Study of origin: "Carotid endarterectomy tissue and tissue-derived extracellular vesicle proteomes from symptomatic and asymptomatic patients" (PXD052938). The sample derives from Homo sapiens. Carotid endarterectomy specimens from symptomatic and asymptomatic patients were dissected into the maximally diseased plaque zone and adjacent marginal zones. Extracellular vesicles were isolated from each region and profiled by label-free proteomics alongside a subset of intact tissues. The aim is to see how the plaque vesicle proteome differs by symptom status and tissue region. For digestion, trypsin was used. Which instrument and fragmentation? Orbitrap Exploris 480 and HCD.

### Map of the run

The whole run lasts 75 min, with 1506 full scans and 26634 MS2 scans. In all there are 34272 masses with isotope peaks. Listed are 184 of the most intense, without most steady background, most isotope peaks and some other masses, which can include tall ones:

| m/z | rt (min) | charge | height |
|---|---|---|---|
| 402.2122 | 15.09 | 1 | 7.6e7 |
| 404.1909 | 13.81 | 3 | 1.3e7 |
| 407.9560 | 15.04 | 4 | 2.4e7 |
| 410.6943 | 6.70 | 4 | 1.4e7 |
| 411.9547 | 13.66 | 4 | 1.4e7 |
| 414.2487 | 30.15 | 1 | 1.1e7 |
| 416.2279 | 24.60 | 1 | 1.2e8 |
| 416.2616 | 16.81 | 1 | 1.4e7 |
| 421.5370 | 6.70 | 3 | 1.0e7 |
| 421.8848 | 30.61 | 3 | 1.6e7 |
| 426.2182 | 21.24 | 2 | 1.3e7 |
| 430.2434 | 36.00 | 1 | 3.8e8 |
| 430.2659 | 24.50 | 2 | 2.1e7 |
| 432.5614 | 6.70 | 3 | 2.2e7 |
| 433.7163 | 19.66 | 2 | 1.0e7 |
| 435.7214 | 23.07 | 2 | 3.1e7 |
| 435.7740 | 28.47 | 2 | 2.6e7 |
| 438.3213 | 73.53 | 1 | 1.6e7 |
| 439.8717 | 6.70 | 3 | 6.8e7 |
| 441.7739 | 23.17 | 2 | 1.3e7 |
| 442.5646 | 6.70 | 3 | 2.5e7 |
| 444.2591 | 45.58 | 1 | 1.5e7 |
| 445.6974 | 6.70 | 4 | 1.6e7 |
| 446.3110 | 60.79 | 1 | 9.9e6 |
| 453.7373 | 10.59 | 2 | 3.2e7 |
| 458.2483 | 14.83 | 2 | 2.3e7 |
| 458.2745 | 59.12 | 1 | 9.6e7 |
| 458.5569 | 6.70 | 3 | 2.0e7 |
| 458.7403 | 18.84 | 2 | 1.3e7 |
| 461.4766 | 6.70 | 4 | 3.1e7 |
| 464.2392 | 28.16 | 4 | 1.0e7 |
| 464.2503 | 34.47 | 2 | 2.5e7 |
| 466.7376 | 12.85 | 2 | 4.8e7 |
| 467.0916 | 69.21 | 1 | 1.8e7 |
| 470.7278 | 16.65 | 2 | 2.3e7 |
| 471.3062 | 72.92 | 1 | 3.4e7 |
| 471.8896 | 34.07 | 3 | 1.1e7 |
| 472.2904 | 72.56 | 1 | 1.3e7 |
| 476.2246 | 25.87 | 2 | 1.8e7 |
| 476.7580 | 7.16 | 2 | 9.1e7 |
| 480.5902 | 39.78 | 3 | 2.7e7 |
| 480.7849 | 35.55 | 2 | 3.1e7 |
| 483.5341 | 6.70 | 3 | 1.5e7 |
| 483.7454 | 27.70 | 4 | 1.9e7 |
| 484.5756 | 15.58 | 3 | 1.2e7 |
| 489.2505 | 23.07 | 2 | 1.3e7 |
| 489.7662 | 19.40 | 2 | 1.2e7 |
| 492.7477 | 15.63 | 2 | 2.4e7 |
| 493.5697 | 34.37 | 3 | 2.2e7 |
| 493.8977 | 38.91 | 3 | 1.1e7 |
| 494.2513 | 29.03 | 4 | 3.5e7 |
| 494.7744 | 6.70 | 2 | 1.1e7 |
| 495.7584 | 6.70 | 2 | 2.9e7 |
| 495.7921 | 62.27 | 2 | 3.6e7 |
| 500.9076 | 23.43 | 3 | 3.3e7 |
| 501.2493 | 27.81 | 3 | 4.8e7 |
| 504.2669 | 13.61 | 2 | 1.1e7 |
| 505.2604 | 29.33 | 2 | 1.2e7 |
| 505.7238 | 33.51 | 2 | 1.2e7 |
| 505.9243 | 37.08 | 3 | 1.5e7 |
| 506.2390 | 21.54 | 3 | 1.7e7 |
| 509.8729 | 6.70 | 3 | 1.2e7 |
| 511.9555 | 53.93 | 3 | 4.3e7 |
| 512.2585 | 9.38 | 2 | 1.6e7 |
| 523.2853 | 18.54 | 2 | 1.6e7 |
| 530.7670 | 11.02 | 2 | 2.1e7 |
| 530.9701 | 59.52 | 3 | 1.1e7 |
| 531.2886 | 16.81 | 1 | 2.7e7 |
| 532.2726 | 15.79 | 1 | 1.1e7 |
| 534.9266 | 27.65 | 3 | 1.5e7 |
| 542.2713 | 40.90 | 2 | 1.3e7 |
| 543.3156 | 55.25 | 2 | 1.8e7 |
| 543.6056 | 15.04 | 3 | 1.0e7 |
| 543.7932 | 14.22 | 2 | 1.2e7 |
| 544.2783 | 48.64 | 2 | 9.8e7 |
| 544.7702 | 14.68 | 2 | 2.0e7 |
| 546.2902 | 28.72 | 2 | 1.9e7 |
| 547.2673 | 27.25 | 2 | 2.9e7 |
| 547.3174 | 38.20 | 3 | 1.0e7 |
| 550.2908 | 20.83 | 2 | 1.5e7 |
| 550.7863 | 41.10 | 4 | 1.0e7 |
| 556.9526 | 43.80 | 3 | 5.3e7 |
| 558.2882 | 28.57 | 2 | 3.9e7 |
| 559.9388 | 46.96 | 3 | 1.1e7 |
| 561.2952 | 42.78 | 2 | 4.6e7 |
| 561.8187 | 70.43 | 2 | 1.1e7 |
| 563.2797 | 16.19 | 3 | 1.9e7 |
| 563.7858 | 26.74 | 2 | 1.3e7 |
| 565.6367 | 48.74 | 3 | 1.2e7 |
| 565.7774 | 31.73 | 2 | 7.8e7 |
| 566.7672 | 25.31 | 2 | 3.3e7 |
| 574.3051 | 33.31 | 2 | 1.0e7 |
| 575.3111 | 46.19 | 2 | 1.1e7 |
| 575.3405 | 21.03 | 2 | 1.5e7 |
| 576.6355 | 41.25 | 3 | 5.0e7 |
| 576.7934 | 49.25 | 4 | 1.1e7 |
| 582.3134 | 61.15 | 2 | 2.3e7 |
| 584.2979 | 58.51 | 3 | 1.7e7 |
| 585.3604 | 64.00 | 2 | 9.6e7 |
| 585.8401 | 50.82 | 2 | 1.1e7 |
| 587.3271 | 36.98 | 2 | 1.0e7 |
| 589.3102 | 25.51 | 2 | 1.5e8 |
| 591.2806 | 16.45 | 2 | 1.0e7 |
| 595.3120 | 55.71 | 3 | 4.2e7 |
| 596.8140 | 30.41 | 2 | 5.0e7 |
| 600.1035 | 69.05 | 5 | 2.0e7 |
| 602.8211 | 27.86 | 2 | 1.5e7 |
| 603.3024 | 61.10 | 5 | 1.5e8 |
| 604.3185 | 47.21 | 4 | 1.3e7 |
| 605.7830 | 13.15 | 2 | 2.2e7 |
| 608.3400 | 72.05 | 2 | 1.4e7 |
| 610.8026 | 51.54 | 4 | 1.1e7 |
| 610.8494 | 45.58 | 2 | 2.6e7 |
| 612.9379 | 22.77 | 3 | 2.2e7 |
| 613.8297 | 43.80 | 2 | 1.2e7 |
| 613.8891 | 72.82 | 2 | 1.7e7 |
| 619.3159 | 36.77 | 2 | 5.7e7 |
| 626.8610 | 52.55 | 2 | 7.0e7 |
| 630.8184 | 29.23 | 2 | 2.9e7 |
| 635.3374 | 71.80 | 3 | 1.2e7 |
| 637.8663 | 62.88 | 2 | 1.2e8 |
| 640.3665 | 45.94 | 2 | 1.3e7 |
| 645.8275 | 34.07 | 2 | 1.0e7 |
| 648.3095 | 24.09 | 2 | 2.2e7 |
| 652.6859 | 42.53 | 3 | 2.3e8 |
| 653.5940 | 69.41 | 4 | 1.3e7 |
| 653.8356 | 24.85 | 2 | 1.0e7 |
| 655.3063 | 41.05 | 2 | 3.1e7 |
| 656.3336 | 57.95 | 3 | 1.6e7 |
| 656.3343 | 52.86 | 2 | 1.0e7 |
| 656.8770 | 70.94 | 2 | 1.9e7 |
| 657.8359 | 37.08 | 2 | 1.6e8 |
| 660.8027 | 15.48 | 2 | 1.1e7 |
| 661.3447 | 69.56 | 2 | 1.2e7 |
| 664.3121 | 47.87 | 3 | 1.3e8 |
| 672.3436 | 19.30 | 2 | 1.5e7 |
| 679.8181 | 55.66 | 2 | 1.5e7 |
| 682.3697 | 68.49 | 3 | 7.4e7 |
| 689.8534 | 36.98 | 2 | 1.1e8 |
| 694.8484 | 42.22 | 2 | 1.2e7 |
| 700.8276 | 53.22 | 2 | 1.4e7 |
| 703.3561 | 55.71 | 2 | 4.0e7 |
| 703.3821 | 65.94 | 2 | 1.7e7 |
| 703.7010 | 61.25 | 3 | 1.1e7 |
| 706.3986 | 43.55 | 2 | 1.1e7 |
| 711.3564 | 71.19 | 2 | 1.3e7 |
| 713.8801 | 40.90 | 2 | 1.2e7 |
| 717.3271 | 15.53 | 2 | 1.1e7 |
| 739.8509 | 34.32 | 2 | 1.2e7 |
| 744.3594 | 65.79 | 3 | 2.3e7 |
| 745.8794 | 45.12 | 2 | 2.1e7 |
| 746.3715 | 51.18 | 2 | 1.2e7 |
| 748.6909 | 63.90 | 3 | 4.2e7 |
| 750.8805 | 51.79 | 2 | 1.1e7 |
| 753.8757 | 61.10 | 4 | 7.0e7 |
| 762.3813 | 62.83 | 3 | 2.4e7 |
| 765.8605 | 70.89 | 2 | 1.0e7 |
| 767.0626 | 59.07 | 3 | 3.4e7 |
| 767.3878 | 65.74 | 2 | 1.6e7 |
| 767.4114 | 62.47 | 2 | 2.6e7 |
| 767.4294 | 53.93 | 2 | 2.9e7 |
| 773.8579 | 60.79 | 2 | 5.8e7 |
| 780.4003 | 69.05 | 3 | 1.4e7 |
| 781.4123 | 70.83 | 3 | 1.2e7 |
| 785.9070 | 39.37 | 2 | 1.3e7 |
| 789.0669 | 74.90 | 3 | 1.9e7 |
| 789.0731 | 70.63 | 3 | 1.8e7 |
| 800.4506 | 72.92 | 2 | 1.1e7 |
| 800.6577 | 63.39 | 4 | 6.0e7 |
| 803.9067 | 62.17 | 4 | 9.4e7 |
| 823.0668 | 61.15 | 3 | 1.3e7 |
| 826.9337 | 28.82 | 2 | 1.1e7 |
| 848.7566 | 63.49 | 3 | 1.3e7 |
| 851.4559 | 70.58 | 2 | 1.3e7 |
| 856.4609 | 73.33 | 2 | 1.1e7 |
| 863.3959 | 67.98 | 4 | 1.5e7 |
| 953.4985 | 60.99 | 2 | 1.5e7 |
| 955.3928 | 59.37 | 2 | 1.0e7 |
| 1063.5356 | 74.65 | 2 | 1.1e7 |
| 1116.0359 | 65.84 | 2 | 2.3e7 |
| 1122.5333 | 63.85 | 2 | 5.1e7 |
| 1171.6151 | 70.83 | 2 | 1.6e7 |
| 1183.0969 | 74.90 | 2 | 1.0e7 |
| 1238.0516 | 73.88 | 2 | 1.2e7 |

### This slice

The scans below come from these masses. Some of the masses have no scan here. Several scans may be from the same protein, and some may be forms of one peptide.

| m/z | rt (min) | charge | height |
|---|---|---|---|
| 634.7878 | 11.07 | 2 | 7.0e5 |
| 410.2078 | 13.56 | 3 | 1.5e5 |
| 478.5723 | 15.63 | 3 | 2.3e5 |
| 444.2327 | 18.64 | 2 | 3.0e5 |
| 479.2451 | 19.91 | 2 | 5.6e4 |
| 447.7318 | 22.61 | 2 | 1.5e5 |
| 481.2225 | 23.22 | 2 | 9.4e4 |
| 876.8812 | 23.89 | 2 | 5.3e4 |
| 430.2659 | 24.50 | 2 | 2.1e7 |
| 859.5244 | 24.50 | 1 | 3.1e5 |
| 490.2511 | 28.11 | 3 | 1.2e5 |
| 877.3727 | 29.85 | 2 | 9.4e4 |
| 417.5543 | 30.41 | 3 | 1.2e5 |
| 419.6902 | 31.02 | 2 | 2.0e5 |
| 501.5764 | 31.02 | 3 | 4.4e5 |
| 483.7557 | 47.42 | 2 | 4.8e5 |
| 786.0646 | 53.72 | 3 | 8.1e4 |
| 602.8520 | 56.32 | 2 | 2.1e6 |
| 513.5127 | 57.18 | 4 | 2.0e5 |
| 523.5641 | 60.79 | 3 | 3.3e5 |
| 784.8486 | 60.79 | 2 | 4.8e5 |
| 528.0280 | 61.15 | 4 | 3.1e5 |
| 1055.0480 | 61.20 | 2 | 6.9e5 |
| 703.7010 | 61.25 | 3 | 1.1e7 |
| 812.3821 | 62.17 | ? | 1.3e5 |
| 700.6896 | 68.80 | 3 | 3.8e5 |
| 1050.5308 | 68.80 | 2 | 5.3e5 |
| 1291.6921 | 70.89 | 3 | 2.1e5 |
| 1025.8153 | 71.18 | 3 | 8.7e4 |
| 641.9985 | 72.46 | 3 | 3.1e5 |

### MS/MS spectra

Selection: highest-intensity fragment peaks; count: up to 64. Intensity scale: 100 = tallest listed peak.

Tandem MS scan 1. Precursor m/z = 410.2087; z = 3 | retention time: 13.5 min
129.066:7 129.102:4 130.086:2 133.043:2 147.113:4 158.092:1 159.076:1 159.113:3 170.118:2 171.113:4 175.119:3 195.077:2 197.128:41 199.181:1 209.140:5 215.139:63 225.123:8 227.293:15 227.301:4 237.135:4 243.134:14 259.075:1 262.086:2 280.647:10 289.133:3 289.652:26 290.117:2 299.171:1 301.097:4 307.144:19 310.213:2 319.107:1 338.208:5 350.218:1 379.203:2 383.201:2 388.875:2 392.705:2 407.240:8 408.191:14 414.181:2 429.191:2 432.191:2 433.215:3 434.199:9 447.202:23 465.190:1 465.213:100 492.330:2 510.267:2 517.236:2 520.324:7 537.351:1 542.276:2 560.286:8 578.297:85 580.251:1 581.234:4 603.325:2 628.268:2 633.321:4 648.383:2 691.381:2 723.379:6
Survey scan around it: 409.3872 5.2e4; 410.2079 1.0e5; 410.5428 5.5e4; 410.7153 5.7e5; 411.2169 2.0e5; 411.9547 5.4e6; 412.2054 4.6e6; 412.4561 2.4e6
Suggested sequence: HVIGLQM(+15.99)GSN(+0.98)R
Match probability: 70%
From: Transgelin (TAGLN, Q01995), if the peptide is right
Interpreted peaks: y1 = 175.119; y4 = 434.199; y5 = 581.234; b2 = 237.135; b3 = 350.218; b4 = 407.240; b5 = 520.324; b6 = 648.383; y1-17 = 158.092; y5-64 = 517.236; a2 = 209.140; a5 = 492.330; prec-64^3+ = 388.875

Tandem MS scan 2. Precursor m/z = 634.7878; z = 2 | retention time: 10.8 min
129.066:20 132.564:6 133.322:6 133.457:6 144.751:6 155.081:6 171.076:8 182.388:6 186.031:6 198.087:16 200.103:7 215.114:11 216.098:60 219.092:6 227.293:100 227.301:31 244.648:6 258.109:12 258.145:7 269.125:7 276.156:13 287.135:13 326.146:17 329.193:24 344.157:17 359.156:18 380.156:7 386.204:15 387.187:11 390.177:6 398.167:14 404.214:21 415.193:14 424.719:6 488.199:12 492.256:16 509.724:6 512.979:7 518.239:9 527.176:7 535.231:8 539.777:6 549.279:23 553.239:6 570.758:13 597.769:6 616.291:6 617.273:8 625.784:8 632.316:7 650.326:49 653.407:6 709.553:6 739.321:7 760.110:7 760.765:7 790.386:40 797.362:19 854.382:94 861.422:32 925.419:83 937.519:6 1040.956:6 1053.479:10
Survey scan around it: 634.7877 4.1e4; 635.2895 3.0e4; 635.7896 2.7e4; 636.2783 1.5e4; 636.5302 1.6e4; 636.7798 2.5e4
Suggested sequence: GASQAGM(+15.99)TGYGRP
Match probability: 99%
From: Transgelin (TAGLN, Q01995)
Interpreted peaks: y3 = 329.193; y4 = 492.256; y5 = 549.279; y6 = 650.326; y7 = 797.362; y8 = 854.382; y9 = 925.419; y10 = 1053.479; y11^2+ = 570.758; b2 = 129.066; b3 = 216.098; b4 = 344.157; b5 = 415.193; y6-18 = 632.316; y7-18^2+ = 390.177; y8-64 = 790.386; y9-64 = 861.422; y10-18^2+ = 518.239; y12-17^2+ = 597.769; b3-18 = 198.087; b4-18 = 326.146; b5-17 = 398.167; prec-18^2+ = 625.784; int(QA) = 200.103; int(ASQ-18) = 269.125; int(ASQ) = 287.135

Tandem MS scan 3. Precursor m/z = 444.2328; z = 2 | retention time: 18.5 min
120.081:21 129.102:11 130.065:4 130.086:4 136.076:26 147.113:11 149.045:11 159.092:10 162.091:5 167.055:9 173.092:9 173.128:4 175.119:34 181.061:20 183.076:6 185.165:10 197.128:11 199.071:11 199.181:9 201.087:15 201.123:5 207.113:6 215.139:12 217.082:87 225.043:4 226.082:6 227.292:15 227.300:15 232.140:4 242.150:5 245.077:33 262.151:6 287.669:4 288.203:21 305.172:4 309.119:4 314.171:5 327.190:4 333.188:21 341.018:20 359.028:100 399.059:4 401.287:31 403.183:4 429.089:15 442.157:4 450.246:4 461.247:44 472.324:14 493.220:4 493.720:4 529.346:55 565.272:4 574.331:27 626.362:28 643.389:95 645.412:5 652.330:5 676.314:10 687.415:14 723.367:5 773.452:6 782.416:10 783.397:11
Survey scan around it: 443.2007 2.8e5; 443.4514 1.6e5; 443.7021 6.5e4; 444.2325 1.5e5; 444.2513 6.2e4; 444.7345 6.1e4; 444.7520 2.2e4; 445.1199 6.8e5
Suggested sequence: DENGALIR
Match probability: 99%
From: Protein phosphatase 1 regulatory subunit 12A (PPP1R12A, O14974) (or a close relative)
Interpreted peaks: y1 = 175.119; y2 = 288.203; y3 = 401.287; y4 = 472.324; y5 = 529.346; y6 = 643.389; b2 = 245.077; y6-17 = 626.362; a2 = 217.082; int(GAL) = 242.150

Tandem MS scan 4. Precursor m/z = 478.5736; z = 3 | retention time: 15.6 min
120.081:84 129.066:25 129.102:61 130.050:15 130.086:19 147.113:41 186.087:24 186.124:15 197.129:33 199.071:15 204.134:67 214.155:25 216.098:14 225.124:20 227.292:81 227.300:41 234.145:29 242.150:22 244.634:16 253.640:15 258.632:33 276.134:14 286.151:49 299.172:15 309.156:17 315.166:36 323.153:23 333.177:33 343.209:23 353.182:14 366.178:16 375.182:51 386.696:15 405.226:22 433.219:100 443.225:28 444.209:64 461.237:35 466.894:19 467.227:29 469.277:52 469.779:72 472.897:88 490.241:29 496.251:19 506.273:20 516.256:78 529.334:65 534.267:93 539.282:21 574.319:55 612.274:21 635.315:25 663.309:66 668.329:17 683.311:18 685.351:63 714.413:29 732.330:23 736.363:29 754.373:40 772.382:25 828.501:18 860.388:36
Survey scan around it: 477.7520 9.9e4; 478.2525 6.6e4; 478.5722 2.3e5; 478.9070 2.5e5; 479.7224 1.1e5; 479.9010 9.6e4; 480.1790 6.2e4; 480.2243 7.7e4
Suggested sequence: no confident match

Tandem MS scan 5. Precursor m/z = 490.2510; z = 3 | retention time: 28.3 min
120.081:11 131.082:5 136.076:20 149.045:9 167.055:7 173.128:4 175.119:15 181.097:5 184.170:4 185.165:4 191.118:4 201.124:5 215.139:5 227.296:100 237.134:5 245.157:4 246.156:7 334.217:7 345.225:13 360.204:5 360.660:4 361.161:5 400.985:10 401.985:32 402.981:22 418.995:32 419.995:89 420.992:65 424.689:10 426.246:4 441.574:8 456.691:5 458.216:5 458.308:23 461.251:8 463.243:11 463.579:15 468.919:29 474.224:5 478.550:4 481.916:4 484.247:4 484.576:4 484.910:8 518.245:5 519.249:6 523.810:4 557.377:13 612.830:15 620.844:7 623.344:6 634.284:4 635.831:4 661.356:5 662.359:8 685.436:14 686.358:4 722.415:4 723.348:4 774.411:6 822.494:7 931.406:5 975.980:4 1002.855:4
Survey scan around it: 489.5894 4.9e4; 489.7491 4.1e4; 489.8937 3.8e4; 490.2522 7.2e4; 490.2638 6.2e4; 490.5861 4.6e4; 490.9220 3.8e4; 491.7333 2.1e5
Suggested sequence: M(+15.99)PC(+57.02)Q(+0.98)LHQVIVAR
Match probability: 95%
From: Calpain-2 catalytic subunit (CAPN2, P17655)
Interpreted peaks: y1 = 175.119; y2 = 246.156; y3 = 345.225; y4 = 458.308; y5 = 557.377; y6 = 685.436; y7 = 822.494; y10^2+ = 612.830; y11^2+ = 661.356; b7^2+ = 456.691; b2-64 = 181.097; prec-64^3+ = 468.919; prec-18^3+ = 484.247; prec-17^3+ = 484.576

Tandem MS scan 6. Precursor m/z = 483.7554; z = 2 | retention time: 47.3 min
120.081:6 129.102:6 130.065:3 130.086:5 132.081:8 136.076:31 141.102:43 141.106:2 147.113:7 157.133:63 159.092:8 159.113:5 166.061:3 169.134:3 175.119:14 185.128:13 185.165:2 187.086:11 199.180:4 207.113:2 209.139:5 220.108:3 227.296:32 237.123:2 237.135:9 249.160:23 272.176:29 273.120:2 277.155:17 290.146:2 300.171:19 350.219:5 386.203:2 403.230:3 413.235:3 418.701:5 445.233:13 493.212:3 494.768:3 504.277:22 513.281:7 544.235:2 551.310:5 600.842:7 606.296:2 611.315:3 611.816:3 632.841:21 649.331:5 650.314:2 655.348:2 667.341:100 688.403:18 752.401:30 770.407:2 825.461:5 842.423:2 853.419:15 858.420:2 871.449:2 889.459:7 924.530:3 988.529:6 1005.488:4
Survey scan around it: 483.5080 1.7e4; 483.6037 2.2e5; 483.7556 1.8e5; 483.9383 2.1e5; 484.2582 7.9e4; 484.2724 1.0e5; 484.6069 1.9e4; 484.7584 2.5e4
Suggested sequence: LWYTLDR
Match probability: 99%
From: NADH-cytochrome b5 reductase 3 (CYB5R3, P00387) (or a close relative)
Interpreted peaks: y1 = 175.119; y2 = 290.146; y3 = 403.230; y4 = 504.277; y5 = 667.341; y6 = 853.419; b2 = 300.171; y2-17 = 273.120; y3-17 = 386.203; y5-18 = 649.331; y5-17 = 650.314; y6-17^2+ = 418.701; a2 = 272.176; Y immonium = 136.076; W immonium = 159.092
Likely also present: ALYIVHPTM(+15.99)FIK [z=3] - y1 = 147.113; b2 = 185.128; y5 = 655.348; y6 = 752.401; y7 = 889.459; y8 = 988.529

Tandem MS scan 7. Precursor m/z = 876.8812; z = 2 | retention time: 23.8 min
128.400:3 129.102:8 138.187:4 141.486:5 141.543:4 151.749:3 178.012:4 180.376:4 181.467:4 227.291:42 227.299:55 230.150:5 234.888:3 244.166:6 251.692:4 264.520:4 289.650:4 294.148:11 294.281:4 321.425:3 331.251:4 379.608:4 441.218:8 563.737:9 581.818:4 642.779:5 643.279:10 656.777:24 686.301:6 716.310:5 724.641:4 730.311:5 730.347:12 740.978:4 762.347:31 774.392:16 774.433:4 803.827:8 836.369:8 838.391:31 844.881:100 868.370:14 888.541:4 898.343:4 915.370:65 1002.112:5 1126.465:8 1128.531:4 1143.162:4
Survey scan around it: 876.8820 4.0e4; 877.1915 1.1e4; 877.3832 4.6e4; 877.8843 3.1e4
Suggested sequence: NDGHYRGDPNWFM(+15.99)K
Match probability: 90%
From: Transgelin (TAGLN, Q01995)
Interpreted peaks: y2 = 294.148; y3 = 441.218; y6 = 838.391; y12^2+ = 762.347; b8 = 915.370; b10 = 1126.465; b10^2+ = 563.737; b11^2+ = 656.777; b12^2+ = 730.311; b13^2+ = 803.827; y1-18 = 129.102; y2-64 = 230.150; y6-64 = 774.392; y12-64^2+ = 730.347; b8-17 = 898.343; prec-64^2+ = 844.881; prec-17^2+ = 868.370

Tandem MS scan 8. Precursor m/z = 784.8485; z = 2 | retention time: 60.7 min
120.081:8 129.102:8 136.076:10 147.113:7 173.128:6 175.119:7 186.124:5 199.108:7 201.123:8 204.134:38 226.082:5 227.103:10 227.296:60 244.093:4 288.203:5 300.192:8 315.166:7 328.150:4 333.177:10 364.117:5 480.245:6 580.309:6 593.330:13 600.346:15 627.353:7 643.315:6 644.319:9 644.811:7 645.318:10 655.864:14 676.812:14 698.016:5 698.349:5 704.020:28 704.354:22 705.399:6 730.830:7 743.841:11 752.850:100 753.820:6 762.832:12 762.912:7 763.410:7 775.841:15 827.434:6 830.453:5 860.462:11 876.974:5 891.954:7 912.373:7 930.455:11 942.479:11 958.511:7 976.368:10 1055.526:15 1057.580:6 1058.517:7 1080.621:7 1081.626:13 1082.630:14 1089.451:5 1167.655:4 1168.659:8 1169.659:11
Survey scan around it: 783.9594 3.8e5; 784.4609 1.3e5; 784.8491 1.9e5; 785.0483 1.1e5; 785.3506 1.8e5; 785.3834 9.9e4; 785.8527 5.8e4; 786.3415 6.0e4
Suggested sequence: TDM(+15.99)FQTVDLFEGK with a sodium ion in place of a proton (+21.982 Da); the site is not settled
Match probability: 90%
From: Transgelin (TAGLN, Q01995)
Interpreted peaks: y1 = 147.113; y2 = 204.134; y3 = 333.177; y4 = 480.245; y5 = 593.330; y8 = 930.455; y9 = 1058.517; y11^2+ = 676.812; b3 = 364.117; b8 = 976.368; b9 = 1089.451; y1-18 = 129.102; y2-18 = 186.124; y3-18 = 315.166; y11-64^2+ = 644.811; b8-64 = 912.373; prec-64^2+ = 752.850; prec-18^2+ = 775.841; F immonium = 120.081; y11-64^2+ M+1 = 645.318

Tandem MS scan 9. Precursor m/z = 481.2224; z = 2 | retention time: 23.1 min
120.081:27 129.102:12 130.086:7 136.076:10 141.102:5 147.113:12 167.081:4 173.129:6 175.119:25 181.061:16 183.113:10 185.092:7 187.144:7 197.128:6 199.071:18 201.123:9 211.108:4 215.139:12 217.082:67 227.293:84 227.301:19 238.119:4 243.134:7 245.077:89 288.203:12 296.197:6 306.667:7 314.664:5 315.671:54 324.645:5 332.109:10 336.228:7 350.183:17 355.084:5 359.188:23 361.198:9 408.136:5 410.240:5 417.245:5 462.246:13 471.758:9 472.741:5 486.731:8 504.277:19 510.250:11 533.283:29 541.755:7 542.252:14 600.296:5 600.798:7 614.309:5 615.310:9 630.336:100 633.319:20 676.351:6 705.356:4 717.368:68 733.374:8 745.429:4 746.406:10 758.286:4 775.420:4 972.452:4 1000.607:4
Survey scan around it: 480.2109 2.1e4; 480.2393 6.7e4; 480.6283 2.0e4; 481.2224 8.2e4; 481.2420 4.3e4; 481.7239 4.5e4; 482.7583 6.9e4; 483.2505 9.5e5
Suggested sequence: DESPATWR
Match probability: 99%
From: Protein phosphatase 1 regulatory subunit 12A (PPP1R12A, O14974)
Interpreted peaks: y1 = 175.119; y2 = 361.198; y3 = 462.246; y4 = 533.283; y5 = 630.336; y5^2+ = 315.671; y6 = 717.368; y6^2+ = 359.188; b2 = 245.077; b3 = 332.109; y5-18^2+ = 306.667; y6-18^2+ = 350.183; a2 = 217.082; int(SP-18) = 167.081; int(SP) = 185.092

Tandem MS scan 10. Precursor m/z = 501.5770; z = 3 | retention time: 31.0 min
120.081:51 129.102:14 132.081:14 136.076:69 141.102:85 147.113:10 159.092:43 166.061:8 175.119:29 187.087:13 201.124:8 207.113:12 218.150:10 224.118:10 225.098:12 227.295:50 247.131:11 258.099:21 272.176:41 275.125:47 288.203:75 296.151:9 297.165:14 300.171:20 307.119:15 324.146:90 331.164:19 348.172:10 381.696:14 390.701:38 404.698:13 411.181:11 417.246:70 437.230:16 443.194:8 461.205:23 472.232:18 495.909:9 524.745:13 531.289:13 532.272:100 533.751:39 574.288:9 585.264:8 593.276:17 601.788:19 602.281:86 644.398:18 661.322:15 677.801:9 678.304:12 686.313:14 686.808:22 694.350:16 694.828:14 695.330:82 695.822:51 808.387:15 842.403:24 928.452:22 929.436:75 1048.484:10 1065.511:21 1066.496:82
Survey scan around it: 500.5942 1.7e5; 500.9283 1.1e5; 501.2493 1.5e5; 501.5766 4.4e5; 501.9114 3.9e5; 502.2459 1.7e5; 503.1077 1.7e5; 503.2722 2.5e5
Suggested sequence: RM(+15.99)KWHSEDEIR
Match probability: 99%
From: Nuclear RNA export factor 2 (NXF2, Q9GZY0)
Interpreted peaks: y1 = 175.119; y2 = 288.203; y3 = 417.246; y4 = 532.272; y5 = 661.322; y5^2+ = 331.164; b6 = 842.403; int(WHS) = 411.181; W immonium = 159.092
Likely also present: IWHHSFYNELR [z=3] - b2 = 300.171; b3 = 437.230; y4 = 531.289; b4 = 574.288; y5 = 694.350; b6 = 808.387; y7 = 928.452; y8 = 1065.511

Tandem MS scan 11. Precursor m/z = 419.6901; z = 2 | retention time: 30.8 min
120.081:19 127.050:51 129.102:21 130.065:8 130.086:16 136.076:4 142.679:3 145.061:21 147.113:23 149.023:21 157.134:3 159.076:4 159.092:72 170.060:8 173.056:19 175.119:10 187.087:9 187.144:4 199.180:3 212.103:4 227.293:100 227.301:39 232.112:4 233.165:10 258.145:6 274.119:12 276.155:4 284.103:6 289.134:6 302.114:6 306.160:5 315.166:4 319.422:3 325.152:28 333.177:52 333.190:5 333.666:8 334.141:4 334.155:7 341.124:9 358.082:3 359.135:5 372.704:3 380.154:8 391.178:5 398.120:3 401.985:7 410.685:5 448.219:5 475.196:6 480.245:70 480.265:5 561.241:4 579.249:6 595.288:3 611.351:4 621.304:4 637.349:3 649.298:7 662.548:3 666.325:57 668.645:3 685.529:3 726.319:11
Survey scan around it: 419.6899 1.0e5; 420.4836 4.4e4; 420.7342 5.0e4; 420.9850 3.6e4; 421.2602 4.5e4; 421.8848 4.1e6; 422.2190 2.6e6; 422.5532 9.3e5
Suggested sequence: GDWFGEK
Match probability: 99%
From: cGMP-dependent protein kinase 1 (PRKG1, Q13976)
Interpreted peaks: y1 = 147.113; y2 = 276.155; y3 = 333.177; y4 = 480.245; y5 = 666.325; y5^2+ = 333.666; y6^2+ = 391.178; b2 = 173.056; b3 = 359.135; y1-18 = 129.102; y1-17 = 130.086; y2-18 = 258.145; y3-18 = 315.166; y4-17^2+ = 232.112; y5-17 = 649.298; y5-17^2+ = 325.152; b3-18 = 341.124; a2 = 145.061; prec-18^2+ = 410.685; int(DW-28) = 274.119; int(DW) = 302.114; int(WF-28) = 306.160; int(FGE) = 334.141; int(WF) = 334.155; F immonium = 120.081; W immonium = 159.092

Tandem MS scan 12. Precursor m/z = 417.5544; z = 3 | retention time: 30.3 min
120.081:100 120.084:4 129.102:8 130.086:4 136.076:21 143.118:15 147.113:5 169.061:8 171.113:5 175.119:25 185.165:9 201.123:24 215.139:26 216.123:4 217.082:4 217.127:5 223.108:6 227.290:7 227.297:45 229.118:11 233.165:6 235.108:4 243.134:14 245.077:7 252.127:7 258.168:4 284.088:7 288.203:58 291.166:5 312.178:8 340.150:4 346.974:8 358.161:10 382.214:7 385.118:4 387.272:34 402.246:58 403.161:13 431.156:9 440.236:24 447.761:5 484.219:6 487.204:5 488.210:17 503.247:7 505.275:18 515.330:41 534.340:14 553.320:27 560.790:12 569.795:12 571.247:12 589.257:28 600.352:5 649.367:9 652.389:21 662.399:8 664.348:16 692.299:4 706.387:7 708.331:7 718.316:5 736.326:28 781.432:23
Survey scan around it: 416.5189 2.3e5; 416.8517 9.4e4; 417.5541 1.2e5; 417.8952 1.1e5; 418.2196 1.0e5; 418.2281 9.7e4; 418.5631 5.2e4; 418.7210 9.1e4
Suggested sequence: ERSDTFINLR
Match probability: 99%
From: Calpain-2 catalytic subunit (CAPN2, P17655)
Interpreted peaks: y1 = 175.119; y2 = 288.203; y3 = 402.246; y4 = 515.330; y4^2+ = 258.168; y5 = 662.399; b4 = 488.210; b5 = 589.257; b6 = 736.326; b5-18 = 571.247; b6-18 = 718.316; a6 = 708.331; F immonium = 120.081
Likely also present: LEDLEVIQHR [z=3] - b2 = 243.134; y2 = 312.178; b3 = 358.161; y3 = 440.236; y4 = 553.320; y5 = 652.389; y6 = 781.432

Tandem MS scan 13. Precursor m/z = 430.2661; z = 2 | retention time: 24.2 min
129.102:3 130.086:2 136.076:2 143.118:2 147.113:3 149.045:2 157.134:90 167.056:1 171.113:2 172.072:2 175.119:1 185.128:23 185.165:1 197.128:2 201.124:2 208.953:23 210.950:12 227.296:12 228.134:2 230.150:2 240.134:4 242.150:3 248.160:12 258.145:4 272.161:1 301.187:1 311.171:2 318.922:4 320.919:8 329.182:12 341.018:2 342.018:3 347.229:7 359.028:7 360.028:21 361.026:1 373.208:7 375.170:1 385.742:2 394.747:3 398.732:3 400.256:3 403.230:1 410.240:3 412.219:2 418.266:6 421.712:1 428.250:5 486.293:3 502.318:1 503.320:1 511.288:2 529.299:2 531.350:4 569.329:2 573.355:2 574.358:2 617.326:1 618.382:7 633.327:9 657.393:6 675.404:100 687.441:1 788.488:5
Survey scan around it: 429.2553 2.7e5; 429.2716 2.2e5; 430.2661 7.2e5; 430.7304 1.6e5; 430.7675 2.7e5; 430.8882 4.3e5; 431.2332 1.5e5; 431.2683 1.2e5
Suggested sequence: ALGSLAVTK
Match probability: 99%
From: Transgelin (TAGLN, Q01995)
Interpreted peaks: y1 = 147.113; y2 = 248.160; y3 = 347.229; y4 = 418.266; y5 = 531.350; y6 = 618.382; y7 = 675.404; y8 = 788.488; y8^2+ = 394.747; b2 = 185.128; b3 = 242.150; b4 = 329.182; y1-18 = 129.102; y1-17 = 130.086; y2-18 = 230.150; y4-18 = 400.256; y4-17^2+ = 201.124; y7-18 = 657.393; y8-18^2+ = 385.742; b4-18 = 311.171; a2 = 157.134; a4 = 301.187; int(LG-28) = 143.118; int(LG) = 171.113; int(LGS-18) = 240.134; int(LGS) = 258.145; int(SLA) = 272.161

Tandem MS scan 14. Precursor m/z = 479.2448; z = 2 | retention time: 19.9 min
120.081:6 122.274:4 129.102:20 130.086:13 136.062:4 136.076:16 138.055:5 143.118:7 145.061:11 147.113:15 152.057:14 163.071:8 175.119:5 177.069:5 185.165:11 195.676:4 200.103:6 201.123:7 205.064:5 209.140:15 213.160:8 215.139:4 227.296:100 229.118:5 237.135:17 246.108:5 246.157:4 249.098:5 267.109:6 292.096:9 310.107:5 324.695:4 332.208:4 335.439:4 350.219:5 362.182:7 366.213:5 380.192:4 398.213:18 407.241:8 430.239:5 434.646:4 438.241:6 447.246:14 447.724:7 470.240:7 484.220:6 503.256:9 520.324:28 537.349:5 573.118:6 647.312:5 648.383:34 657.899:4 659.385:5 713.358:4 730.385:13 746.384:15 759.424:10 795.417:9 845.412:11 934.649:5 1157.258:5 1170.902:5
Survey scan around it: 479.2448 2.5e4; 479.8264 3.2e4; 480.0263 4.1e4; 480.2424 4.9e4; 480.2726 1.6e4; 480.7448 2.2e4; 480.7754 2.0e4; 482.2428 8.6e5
Suggested sequence: HVIGLQM(+15.99)GS
Match probability: 99%
From: Transgelin (TAGLN, Q01995)
Interpreted peaks: y2 = 163.071; y3 = 310.107; b2 = 237.135; b3 = 350.219; b4 = 407.241; b5 = 520.324; b6 = 648.383; b6^2+ = 324.695; b7 = 795.417; b7^2+ = 398.213; y2-18 = 145.061; y3-64 = 246.108; y3-18 = 292.096; b3-18 = 332.208; a2 = 209.140; prec-64^2+ = 447.246; prec-18^2+ = 470.240

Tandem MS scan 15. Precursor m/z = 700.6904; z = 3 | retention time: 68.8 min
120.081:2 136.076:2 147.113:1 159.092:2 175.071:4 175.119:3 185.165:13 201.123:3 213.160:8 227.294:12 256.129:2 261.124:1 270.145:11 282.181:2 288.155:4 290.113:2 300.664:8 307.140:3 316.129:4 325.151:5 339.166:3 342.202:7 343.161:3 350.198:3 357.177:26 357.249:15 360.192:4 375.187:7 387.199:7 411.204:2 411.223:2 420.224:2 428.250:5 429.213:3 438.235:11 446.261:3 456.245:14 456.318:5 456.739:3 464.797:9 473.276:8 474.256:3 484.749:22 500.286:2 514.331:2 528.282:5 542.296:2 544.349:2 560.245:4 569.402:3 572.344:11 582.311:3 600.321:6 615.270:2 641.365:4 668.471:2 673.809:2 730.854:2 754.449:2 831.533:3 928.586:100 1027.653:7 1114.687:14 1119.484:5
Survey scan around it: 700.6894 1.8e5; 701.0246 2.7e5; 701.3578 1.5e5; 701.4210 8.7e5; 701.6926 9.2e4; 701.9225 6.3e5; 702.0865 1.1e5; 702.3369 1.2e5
Suggested sequence: LVEWIIVQC(+47.98)GPDVGRPDR
Match probability: 90%
From: Transgelin (TAGLN, Q01995)
Interpreted peaks: y1 = 175.119; y3 = 387.199; y5 = 600.321; y5^2+ = 300.664; y6^2+ = 350.198; y9^2+ = 484.749; y10 = 1119.484; y10^2+ = 560.245; y12^2+ = 673.809; b2 = 213.160; b3 = 342.202; b4 = 528.282; b5 = 641.365; b6 = 754.449; y5-18 = 582.311; y11-18^2+ = 615.270; a2 = 185.165; a4 = 500.286; int(EWI-18) = 411.204; int(EWI) = 429.213; int(EWII) = 542.296; W immonium = 159.092

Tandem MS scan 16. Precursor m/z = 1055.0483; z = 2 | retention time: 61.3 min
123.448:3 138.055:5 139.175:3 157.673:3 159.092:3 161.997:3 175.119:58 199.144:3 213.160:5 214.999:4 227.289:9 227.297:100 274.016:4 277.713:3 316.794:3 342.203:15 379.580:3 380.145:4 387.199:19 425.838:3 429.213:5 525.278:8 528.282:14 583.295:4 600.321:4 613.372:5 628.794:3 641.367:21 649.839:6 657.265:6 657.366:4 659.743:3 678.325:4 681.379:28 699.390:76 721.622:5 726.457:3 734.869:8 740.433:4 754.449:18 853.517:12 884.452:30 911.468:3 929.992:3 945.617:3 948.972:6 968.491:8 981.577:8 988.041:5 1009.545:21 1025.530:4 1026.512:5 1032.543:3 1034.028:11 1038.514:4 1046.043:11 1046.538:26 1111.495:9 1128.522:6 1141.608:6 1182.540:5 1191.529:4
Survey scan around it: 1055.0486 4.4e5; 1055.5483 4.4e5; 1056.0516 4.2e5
Relative to scan 15, the neutral mass is about 9.03 Da heavier. Shared peaks include that scan's b2, b3, b4, b5, b6, y1, y3 and y5. Moved by the same mass, divided by the ion's charge: that scan's y10 to 1128.522, y12^2+ to 678.325.
Suggested sequence: LVEWIIVQC(+57.02)GPDVGRPDR
Match probability: 99%
From: Transgelin (TAGLN, Q01995)
Interpreted peaks: y1 = 175.119; y3 = 387.199; y5 = 600.321; y6 = 699.390; y8 = 911.468; y9 = 968.491; y10 = 1128.522; y11^2+ = 628.794; y12^2+ = 678.325; y13^2+ = 734.869; y15^2+ = 884.452; y16^2+ = 948.972; b2 = 213.160; b3 = 342.203; b4 = 528.282; b5 = 641.367; b6 = 754.449; b7 = 853.517; b8 = 981.577; b9 = 1141.608; y5-17 = 583.295; y6-18 = 681.379; y10-17 = 1111.495; a5 = 613.372; a6 = 726.457; prec-18^2+ = 1046.043; prec-17^2+ = 1046.538; int(EWI) = 429.213; int(PDVGR) = 525.278; W immonium = 159.092

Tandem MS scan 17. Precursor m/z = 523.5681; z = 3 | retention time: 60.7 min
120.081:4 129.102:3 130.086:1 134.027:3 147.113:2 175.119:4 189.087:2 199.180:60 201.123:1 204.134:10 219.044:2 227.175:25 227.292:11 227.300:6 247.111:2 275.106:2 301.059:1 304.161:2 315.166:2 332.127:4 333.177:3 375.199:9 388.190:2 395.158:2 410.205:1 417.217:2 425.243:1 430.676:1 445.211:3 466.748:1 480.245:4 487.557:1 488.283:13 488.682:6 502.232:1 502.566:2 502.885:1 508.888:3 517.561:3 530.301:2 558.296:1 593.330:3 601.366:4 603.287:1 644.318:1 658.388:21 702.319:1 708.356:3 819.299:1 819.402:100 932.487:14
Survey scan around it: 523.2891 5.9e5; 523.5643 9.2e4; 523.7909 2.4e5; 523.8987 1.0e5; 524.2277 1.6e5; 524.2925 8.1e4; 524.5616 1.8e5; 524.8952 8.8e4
Suggested sequence: TDM(+15.99)FQTVDLFEGK, carrying a sodium ion in place of a proton (+21.982 Da) at an undetermined site
Match probability: 40%
From: Transgelin (TAGLN, Q01995), if the peptide is right
Interpreted peaks: y1 = 147.113; y2 = 204.134; y3 = 333.177; y4 = 480.245; y5 = 593.330; y1-18 = 129.102; y1-17 = 130.086; y3-18 = 315.166; a2 = 189.087; prec-64^3+ = 502.232; prec-18^3+ = 517.561; F immonium = 120.081; prec-64^3+ M+1 = 502.566

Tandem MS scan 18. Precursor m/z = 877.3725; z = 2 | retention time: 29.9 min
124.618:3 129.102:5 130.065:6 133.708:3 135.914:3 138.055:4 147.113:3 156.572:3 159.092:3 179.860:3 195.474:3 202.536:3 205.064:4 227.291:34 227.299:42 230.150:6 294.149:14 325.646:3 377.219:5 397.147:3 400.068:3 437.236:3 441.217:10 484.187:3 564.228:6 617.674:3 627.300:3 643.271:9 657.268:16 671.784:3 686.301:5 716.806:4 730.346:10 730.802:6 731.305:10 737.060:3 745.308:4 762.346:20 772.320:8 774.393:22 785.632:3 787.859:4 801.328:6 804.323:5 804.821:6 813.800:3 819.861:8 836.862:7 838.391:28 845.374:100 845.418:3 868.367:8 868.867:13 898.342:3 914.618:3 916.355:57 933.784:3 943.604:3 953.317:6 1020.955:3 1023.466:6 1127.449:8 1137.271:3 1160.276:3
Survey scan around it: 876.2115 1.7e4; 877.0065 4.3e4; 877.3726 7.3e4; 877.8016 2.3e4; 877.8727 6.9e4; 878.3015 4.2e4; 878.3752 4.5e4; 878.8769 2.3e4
Against scan 7, this peptide measures about 0.98 Da heavier. The peaks in common include that scan's y2, y3, y6 and y12^2+. Shifted by that mass, divided by the ion's charge: that scan's b8 to 916.355, b10 to 1127.449, b10^2+ to 564.228, b11^2+ to 657.268, b12^2+ to 730.802.
Suggested sequence: N(+0.98)DGHYRGDPNWFM(+15.99)K
Match probability: 99%
From: Transgelin (TAGLN, Q01995)
Interpreted peaks: y1 = 147.113; y2 = 294.149; y3 = 441.217; y4 = 627.300; y6 = 838.391; y12^2+ = 762.346; y13^2+ = 819.861; b7 = 801.328; b8 = 916.355; b10 = 1127.449; b10^2+ = 564.228; b11^2+ = 657.268; b12^2+ = 730.802; b13^2+ = 804.323; y1-18 = 129.102; y2-64 = 230.150; y3-64 = 377.219; y6-64 = 774.393; y12-64^2+ = 730.346; y13-64^2+ = 787.859; b8-18 = 898.342; prec-64^2+ = 845.374; prec-18^2+ = 868.367; prec-17^2+ = 868.867; W immonium = 159.092; b12^2+ M+1 = 731.305; b13^2+ M+1 = 804.821

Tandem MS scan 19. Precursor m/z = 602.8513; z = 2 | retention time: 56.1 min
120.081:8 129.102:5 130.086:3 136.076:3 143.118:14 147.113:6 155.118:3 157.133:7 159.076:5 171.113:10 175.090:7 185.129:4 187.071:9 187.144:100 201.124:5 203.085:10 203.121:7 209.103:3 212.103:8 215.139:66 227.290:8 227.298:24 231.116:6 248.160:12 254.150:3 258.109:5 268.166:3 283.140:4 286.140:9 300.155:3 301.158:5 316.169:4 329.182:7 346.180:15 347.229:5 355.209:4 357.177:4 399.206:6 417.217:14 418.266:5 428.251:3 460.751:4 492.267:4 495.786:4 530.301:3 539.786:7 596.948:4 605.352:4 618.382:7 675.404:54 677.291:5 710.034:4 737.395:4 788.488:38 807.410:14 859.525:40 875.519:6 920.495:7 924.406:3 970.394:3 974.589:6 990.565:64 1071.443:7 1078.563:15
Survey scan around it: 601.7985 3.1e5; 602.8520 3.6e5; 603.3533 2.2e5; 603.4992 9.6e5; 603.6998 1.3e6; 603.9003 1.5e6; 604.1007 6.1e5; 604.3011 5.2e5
Against scan 13, this peptide measures about 345.17 Da heavier. Shared peaks include scan 13's y1, y2, y3, y4, y6, y7 and y8. Moved by the same mass: that scan's b2 to 530.301 (b5 here).
Suggested sequence: TLMALGSLAVTK
Match probability: 99%
From: Transgelin (TAGLN, Q01995)
Interpreted peaks: y1 = 147.113; y2 = 248.160; y3 = 347.229; y4 = 418.266; y6 = 618.382; y7 = 675.404; y8 = 788.488; y9 = 859.525; y10 = 990.565; y10^2+ = 495.786; b2 = 215.139; b3 = 346.180; b4 = 417.217; b5 = 530.301; y1-18 = 129.102; y1-17 = 130.086; b4-18 = 399.206; a2 = 187.144; int(AL-28) = 157.133; int(MA-28) = 175.090; int(AL) = 185.129; int(SL) = 201.124; int(MA) = 203.085; int(LMA) = 316.169; int(ALGS) = 329.182
Likely also present: VADALTNAVAHVDDM(+15.99)PNALSALSDLHAHK [z=5] - b2 = 171.113; b3 = 286.140; y3 = 355.209; b4 = 357.177; y4 = 492.267; y5 = 605.352; y7 = 807.410; y8 = 920.495; y10 = 1078.563

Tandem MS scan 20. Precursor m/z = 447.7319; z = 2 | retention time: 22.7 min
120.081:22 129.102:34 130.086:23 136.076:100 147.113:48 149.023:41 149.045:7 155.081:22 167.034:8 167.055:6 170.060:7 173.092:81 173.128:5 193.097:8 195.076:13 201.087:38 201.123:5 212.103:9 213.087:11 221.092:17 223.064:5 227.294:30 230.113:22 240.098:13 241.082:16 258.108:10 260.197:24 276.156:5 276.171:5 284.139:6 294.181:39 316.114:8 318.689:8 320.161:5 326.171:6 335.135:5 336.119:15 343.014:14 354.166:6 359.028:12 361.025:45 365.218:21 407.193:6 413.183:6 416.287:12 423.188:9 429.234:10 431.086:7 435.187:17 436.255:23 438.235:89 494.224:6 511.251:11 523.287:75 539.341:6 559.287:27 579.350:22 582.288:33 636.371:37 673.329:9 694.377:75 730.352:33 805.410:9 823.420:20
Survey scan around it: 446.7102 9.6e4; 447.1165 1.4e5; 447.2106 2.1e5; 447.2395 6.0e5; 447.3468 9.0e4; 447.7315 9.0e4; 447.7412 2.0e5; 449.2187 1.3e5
Suggested sequence: AEDYGVIK
Match probability: 99%
From: Transgelin (TAGLN, Q01995)
Interpreted peaks: y1 = 147.113; y2 = 260.197; y4 = 416.287; y5 = 579.350; y6 = 694.377; y7 = 823.420; b2 = 201.087; b3 = 316.114; y1-18 = 129.102; y1-17 = 130.086; y7-18 = 805.410; a2 = 173.092; int(YGV) = 320.161; int(DYG) = 336.119; int(DYGV) = 435.187; Y immonium = 136.076

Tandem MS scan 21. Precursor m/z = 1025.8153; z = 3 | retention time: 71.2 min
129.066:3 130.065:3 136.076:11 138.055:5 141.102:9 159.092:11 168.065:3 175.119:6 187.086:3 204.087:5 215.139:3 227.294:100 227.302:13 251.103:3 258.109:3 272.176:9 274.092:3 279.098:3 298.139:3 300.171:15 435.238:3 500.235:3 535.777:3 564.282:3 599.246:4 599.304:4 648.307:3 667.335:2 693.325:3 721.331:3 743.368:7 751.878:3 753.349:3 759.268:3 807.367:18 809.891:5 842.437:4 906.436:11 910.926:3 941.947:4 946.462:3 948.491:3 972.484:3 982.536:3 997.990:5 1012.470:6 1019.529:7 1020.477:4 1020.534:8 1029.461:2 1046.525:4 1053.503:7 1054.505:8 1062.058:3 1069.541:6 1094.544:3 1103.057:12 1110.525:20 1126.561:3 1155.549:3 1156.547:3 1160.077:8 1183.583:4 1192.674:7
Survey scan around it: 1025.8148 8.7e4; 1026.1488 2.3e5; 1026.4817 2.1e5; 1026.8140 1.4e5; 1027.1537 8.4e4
Suggested sequence: LWYTLDRAPEAWDYGQGFVNEEM(+15.99)IR
Match probability: 99%
From: NADH-cytochrome b5 reductase 3 (CYB5R3, P00387)
Interpreted peaks: y1 = 175.119; y3 = 435.238; y5 = 693.325; y6 = 807.367; y7 = 906.436; y8 = 1053.503; y9 = 1110.525; y11^2+ = 648.307; b2 = 300.171; b4 = 564.282; b7 = 948.491; b8 = 1019.529; b12^2+ = 751.878; y7-64 = 842.437; y9-64 = 1046.525; y12-17^2+ = 721.331; b12-17^2+ = 743.368; b15-17^2+ = 910.926; a2 = 272.176; int(APE) = 298.139; int(PEAWD) = 599.246; Y immonium = 136.076; W immonium = 159.092; b8 M+1 = 1020.534; y8 M+1 = 1054.505

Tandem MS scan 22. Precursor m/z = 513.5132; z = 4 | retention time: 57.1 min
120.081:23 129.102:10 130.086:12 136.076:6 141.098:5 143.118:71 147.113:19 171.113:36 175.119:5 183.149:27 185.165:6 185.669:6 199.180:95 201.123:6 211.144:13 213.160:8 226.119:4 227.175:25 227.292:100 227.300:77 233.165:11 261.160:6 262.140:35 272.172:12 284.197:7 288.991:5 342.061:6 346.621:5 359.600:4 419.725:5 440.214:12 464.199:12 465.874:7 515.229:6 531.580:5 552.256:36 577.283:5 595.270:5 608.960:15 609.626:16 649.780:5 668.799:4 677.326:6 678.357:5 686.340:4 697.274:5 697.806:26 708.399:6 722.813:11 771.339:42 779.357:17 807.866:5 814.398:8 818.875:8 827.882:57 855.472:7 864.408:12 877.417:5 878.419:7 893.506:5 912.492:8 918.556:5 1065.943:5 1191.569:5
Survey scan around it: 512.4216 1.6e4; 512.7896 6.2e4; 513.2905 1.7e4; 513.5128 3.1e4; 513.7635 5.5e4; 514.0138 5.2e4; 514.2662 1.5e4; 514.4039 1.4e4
Suggested sequence: unknown

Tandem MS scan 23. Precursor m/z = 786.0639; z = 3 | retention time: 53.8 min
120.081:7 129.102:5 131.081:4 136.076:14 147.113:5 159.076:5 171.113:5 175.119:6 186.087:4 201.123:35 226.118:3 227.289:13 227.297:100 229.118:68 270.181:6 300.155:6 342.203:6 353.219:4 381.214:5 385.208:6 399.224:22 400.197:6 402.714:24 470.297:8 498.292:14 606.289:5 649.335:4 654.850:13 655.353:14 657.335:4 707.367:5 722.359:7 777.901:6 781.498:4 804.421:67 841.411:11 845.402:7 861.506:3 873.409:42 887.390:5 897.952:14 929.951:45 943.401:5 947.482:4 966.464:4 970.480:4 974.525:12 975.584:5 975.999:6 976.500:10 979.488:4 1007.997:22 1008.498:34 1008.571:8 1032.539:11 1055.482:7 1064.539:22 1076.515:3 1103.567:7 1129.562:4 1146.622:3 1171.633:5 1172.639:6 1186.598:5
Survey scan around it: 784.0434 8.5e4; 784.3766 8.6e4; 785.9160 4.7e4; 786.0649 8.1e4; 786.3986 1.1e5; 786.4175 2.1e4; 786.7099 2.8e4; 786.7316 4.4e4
Suggested sequence: VELGVIGDSVHM(+15.99)EGLPGSSTSIR
Match probability: 90%
From: Synemin (SYNM, O15061)
Interpreted peaks: y1 = 175.119; y7 = 707.367; y8 = 804.421; y8^2+ = 402.714; y10 = 974.525; y11 = 1103.567; y17^2+ = 873.409; y18^2+ = 929.951; y19^2+ = 979.488; y20^2+ = 1007.997; y21^2+ = 1064.539; b2 = 229.118; b3 = 342.203; b4 = 399.224; b5 = 498.292; y12-64 = 1186.598; y17-64^2+ = 841.411; y18-64^2+ = 897.952; y19-64^2+ = 947.482; y19-18^2+ = 970.480; y20-64^2+ = 975.999; y21-64^2+ = 1032.539; b4-18 = 381.214; a2 = 201.123; a5 = 470.297; int(LG) = 171.113; int(LGV) = 270.181; int(ELG) = 300.155; int(VIGD) = 385.208; y20-64^2+ M+1 = 976.500; y20^2+ M+1 = 1008.498

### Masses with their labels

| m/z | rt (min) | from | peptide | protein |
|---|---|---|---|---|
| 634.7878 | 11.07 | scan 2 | GASQAGM(+15.99)TGYGRP | TAGLN |
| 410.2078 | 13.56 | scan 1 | HVIGLQM(+15.99)GSN(+0.98)R (uncertain) | TAGLN, if the peptide is right |
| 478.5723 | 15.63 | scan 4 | not assigned | - |
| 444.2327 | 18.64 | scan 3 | DENGALIR | PPP1R12A (or a close relative) |
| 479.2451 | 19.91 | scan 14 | HVIGLQM(+15.99)GS | TAGLN |
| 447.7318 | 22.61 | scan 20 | AEDYGVIK | TAGLN |
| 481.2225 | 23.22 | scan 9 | DESPATWR | PPP1R12A |
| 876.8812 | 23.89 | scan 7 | NDGHYRGDPNWFM(+15.99)K | TAGLN |
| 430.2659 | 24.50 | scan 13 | ALGSLAVTK | TAGLN |
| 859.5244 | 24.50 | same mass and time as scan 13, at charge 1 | ALGSLAVTK | TAGLN |
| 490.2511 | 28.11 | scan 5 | M(+15.99)PC(+57.02)Q(+0.98)LHQVIVAR | CAPN2 |
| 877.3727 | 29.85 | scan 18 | N(+0.98)DGHYRGDPNWFM(+15.99)K | TAGLN |
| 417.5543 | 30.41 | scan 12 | ERSDTFINLR | CAPN2 |
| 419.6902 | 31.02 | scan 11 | GDWFGEK | PRKG1 |
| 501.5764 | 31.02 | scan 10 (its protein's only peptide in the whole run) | RM(+15.99)KWHSEDEIR | NXF2 (rests on one peptide) |
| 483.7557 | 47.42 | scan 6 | LWYTLDR | CYB5R3 (or a close relative) |
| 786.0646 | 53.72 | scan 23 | VELGVIGDSVHM(+15.99)EGLPGSSTSIR | SYNM |
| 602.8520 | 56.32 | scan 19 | TLMALGSLAVTK | TAGLN |
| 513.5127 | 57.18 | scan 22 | not assigned | - |
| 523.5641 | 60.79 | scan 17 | TDM(+15.99)FQTVDLFEGK with a sodium ion in place of a proton (+21.982 Da); the site is not settled (only a guess) | TAGLN, if the peptide is right |
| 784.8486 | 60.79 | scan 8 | TDM(+15.99)FQTVDLFEGK and a sodium ion in place of a proton (+21.982 Da), position not fixed by the fragments | TAGLN |
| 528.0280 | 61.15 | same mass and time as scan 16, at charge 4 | LVEWIIVQC(+57.02)GPDVGRPDR | TAGLN |
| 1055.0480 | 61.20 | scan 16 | LVEWIIVQC(+57.02)GPDVGRPDR | TAGLN |
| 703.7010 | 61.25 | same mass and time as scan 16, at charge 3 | LVEWIIVQC(+57.02)GPDVGRPDR | TAGLN |
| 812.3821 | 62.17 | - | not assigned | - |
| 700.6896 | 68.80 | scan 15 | LVEWIIVQC(+47.98)GPDVGRPDR | TAGLN |
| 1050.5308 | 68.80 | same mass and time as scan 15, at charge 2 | LVEWIIVQC(+47.98)GPDVGRPDR | TAGLN |
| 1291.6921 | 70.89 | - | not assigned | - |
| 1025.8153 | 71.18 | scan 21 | LWYTLDRAPEAWDYGQGFVNEEM(+15.99)IR | CYB5R3 |
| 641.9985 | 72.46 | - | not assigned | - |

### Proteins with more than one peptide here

- Scans 2, 7, 8, 13, 14, 15, 16, 18, 19 and 20: 8 peptides of Transgelin (TAGLN, Q01995). These scans cover residues 30-47, 101-121, 129-154, 173-181 and 184-196 of its 201 residues. Scans 1 and 17 may belong here too.
- Scans 3 and 9: 2 peptides of Protein phosphatase 1 regulatory subunit 12A (PPP1R12A, O14974). These scans cover residues 430-437 and 1016-1023 of its 1030 residues. 1 of the peptides could also come from a close relative.
- Scans 5 and 12: 2 peptides of Calpain-2 catalytic subunit (CAPN2, P17655). These scans cover residues 460-469 and 638-649 of its 700 residues.
- Scans 6 and 21: 2 peptides of NADH-cytochrome b5 reductase 3 (CYB5R3, P00387). These scans cover residues 235-259 of its 301 residues. 1 of the peptides could also come from a close relative.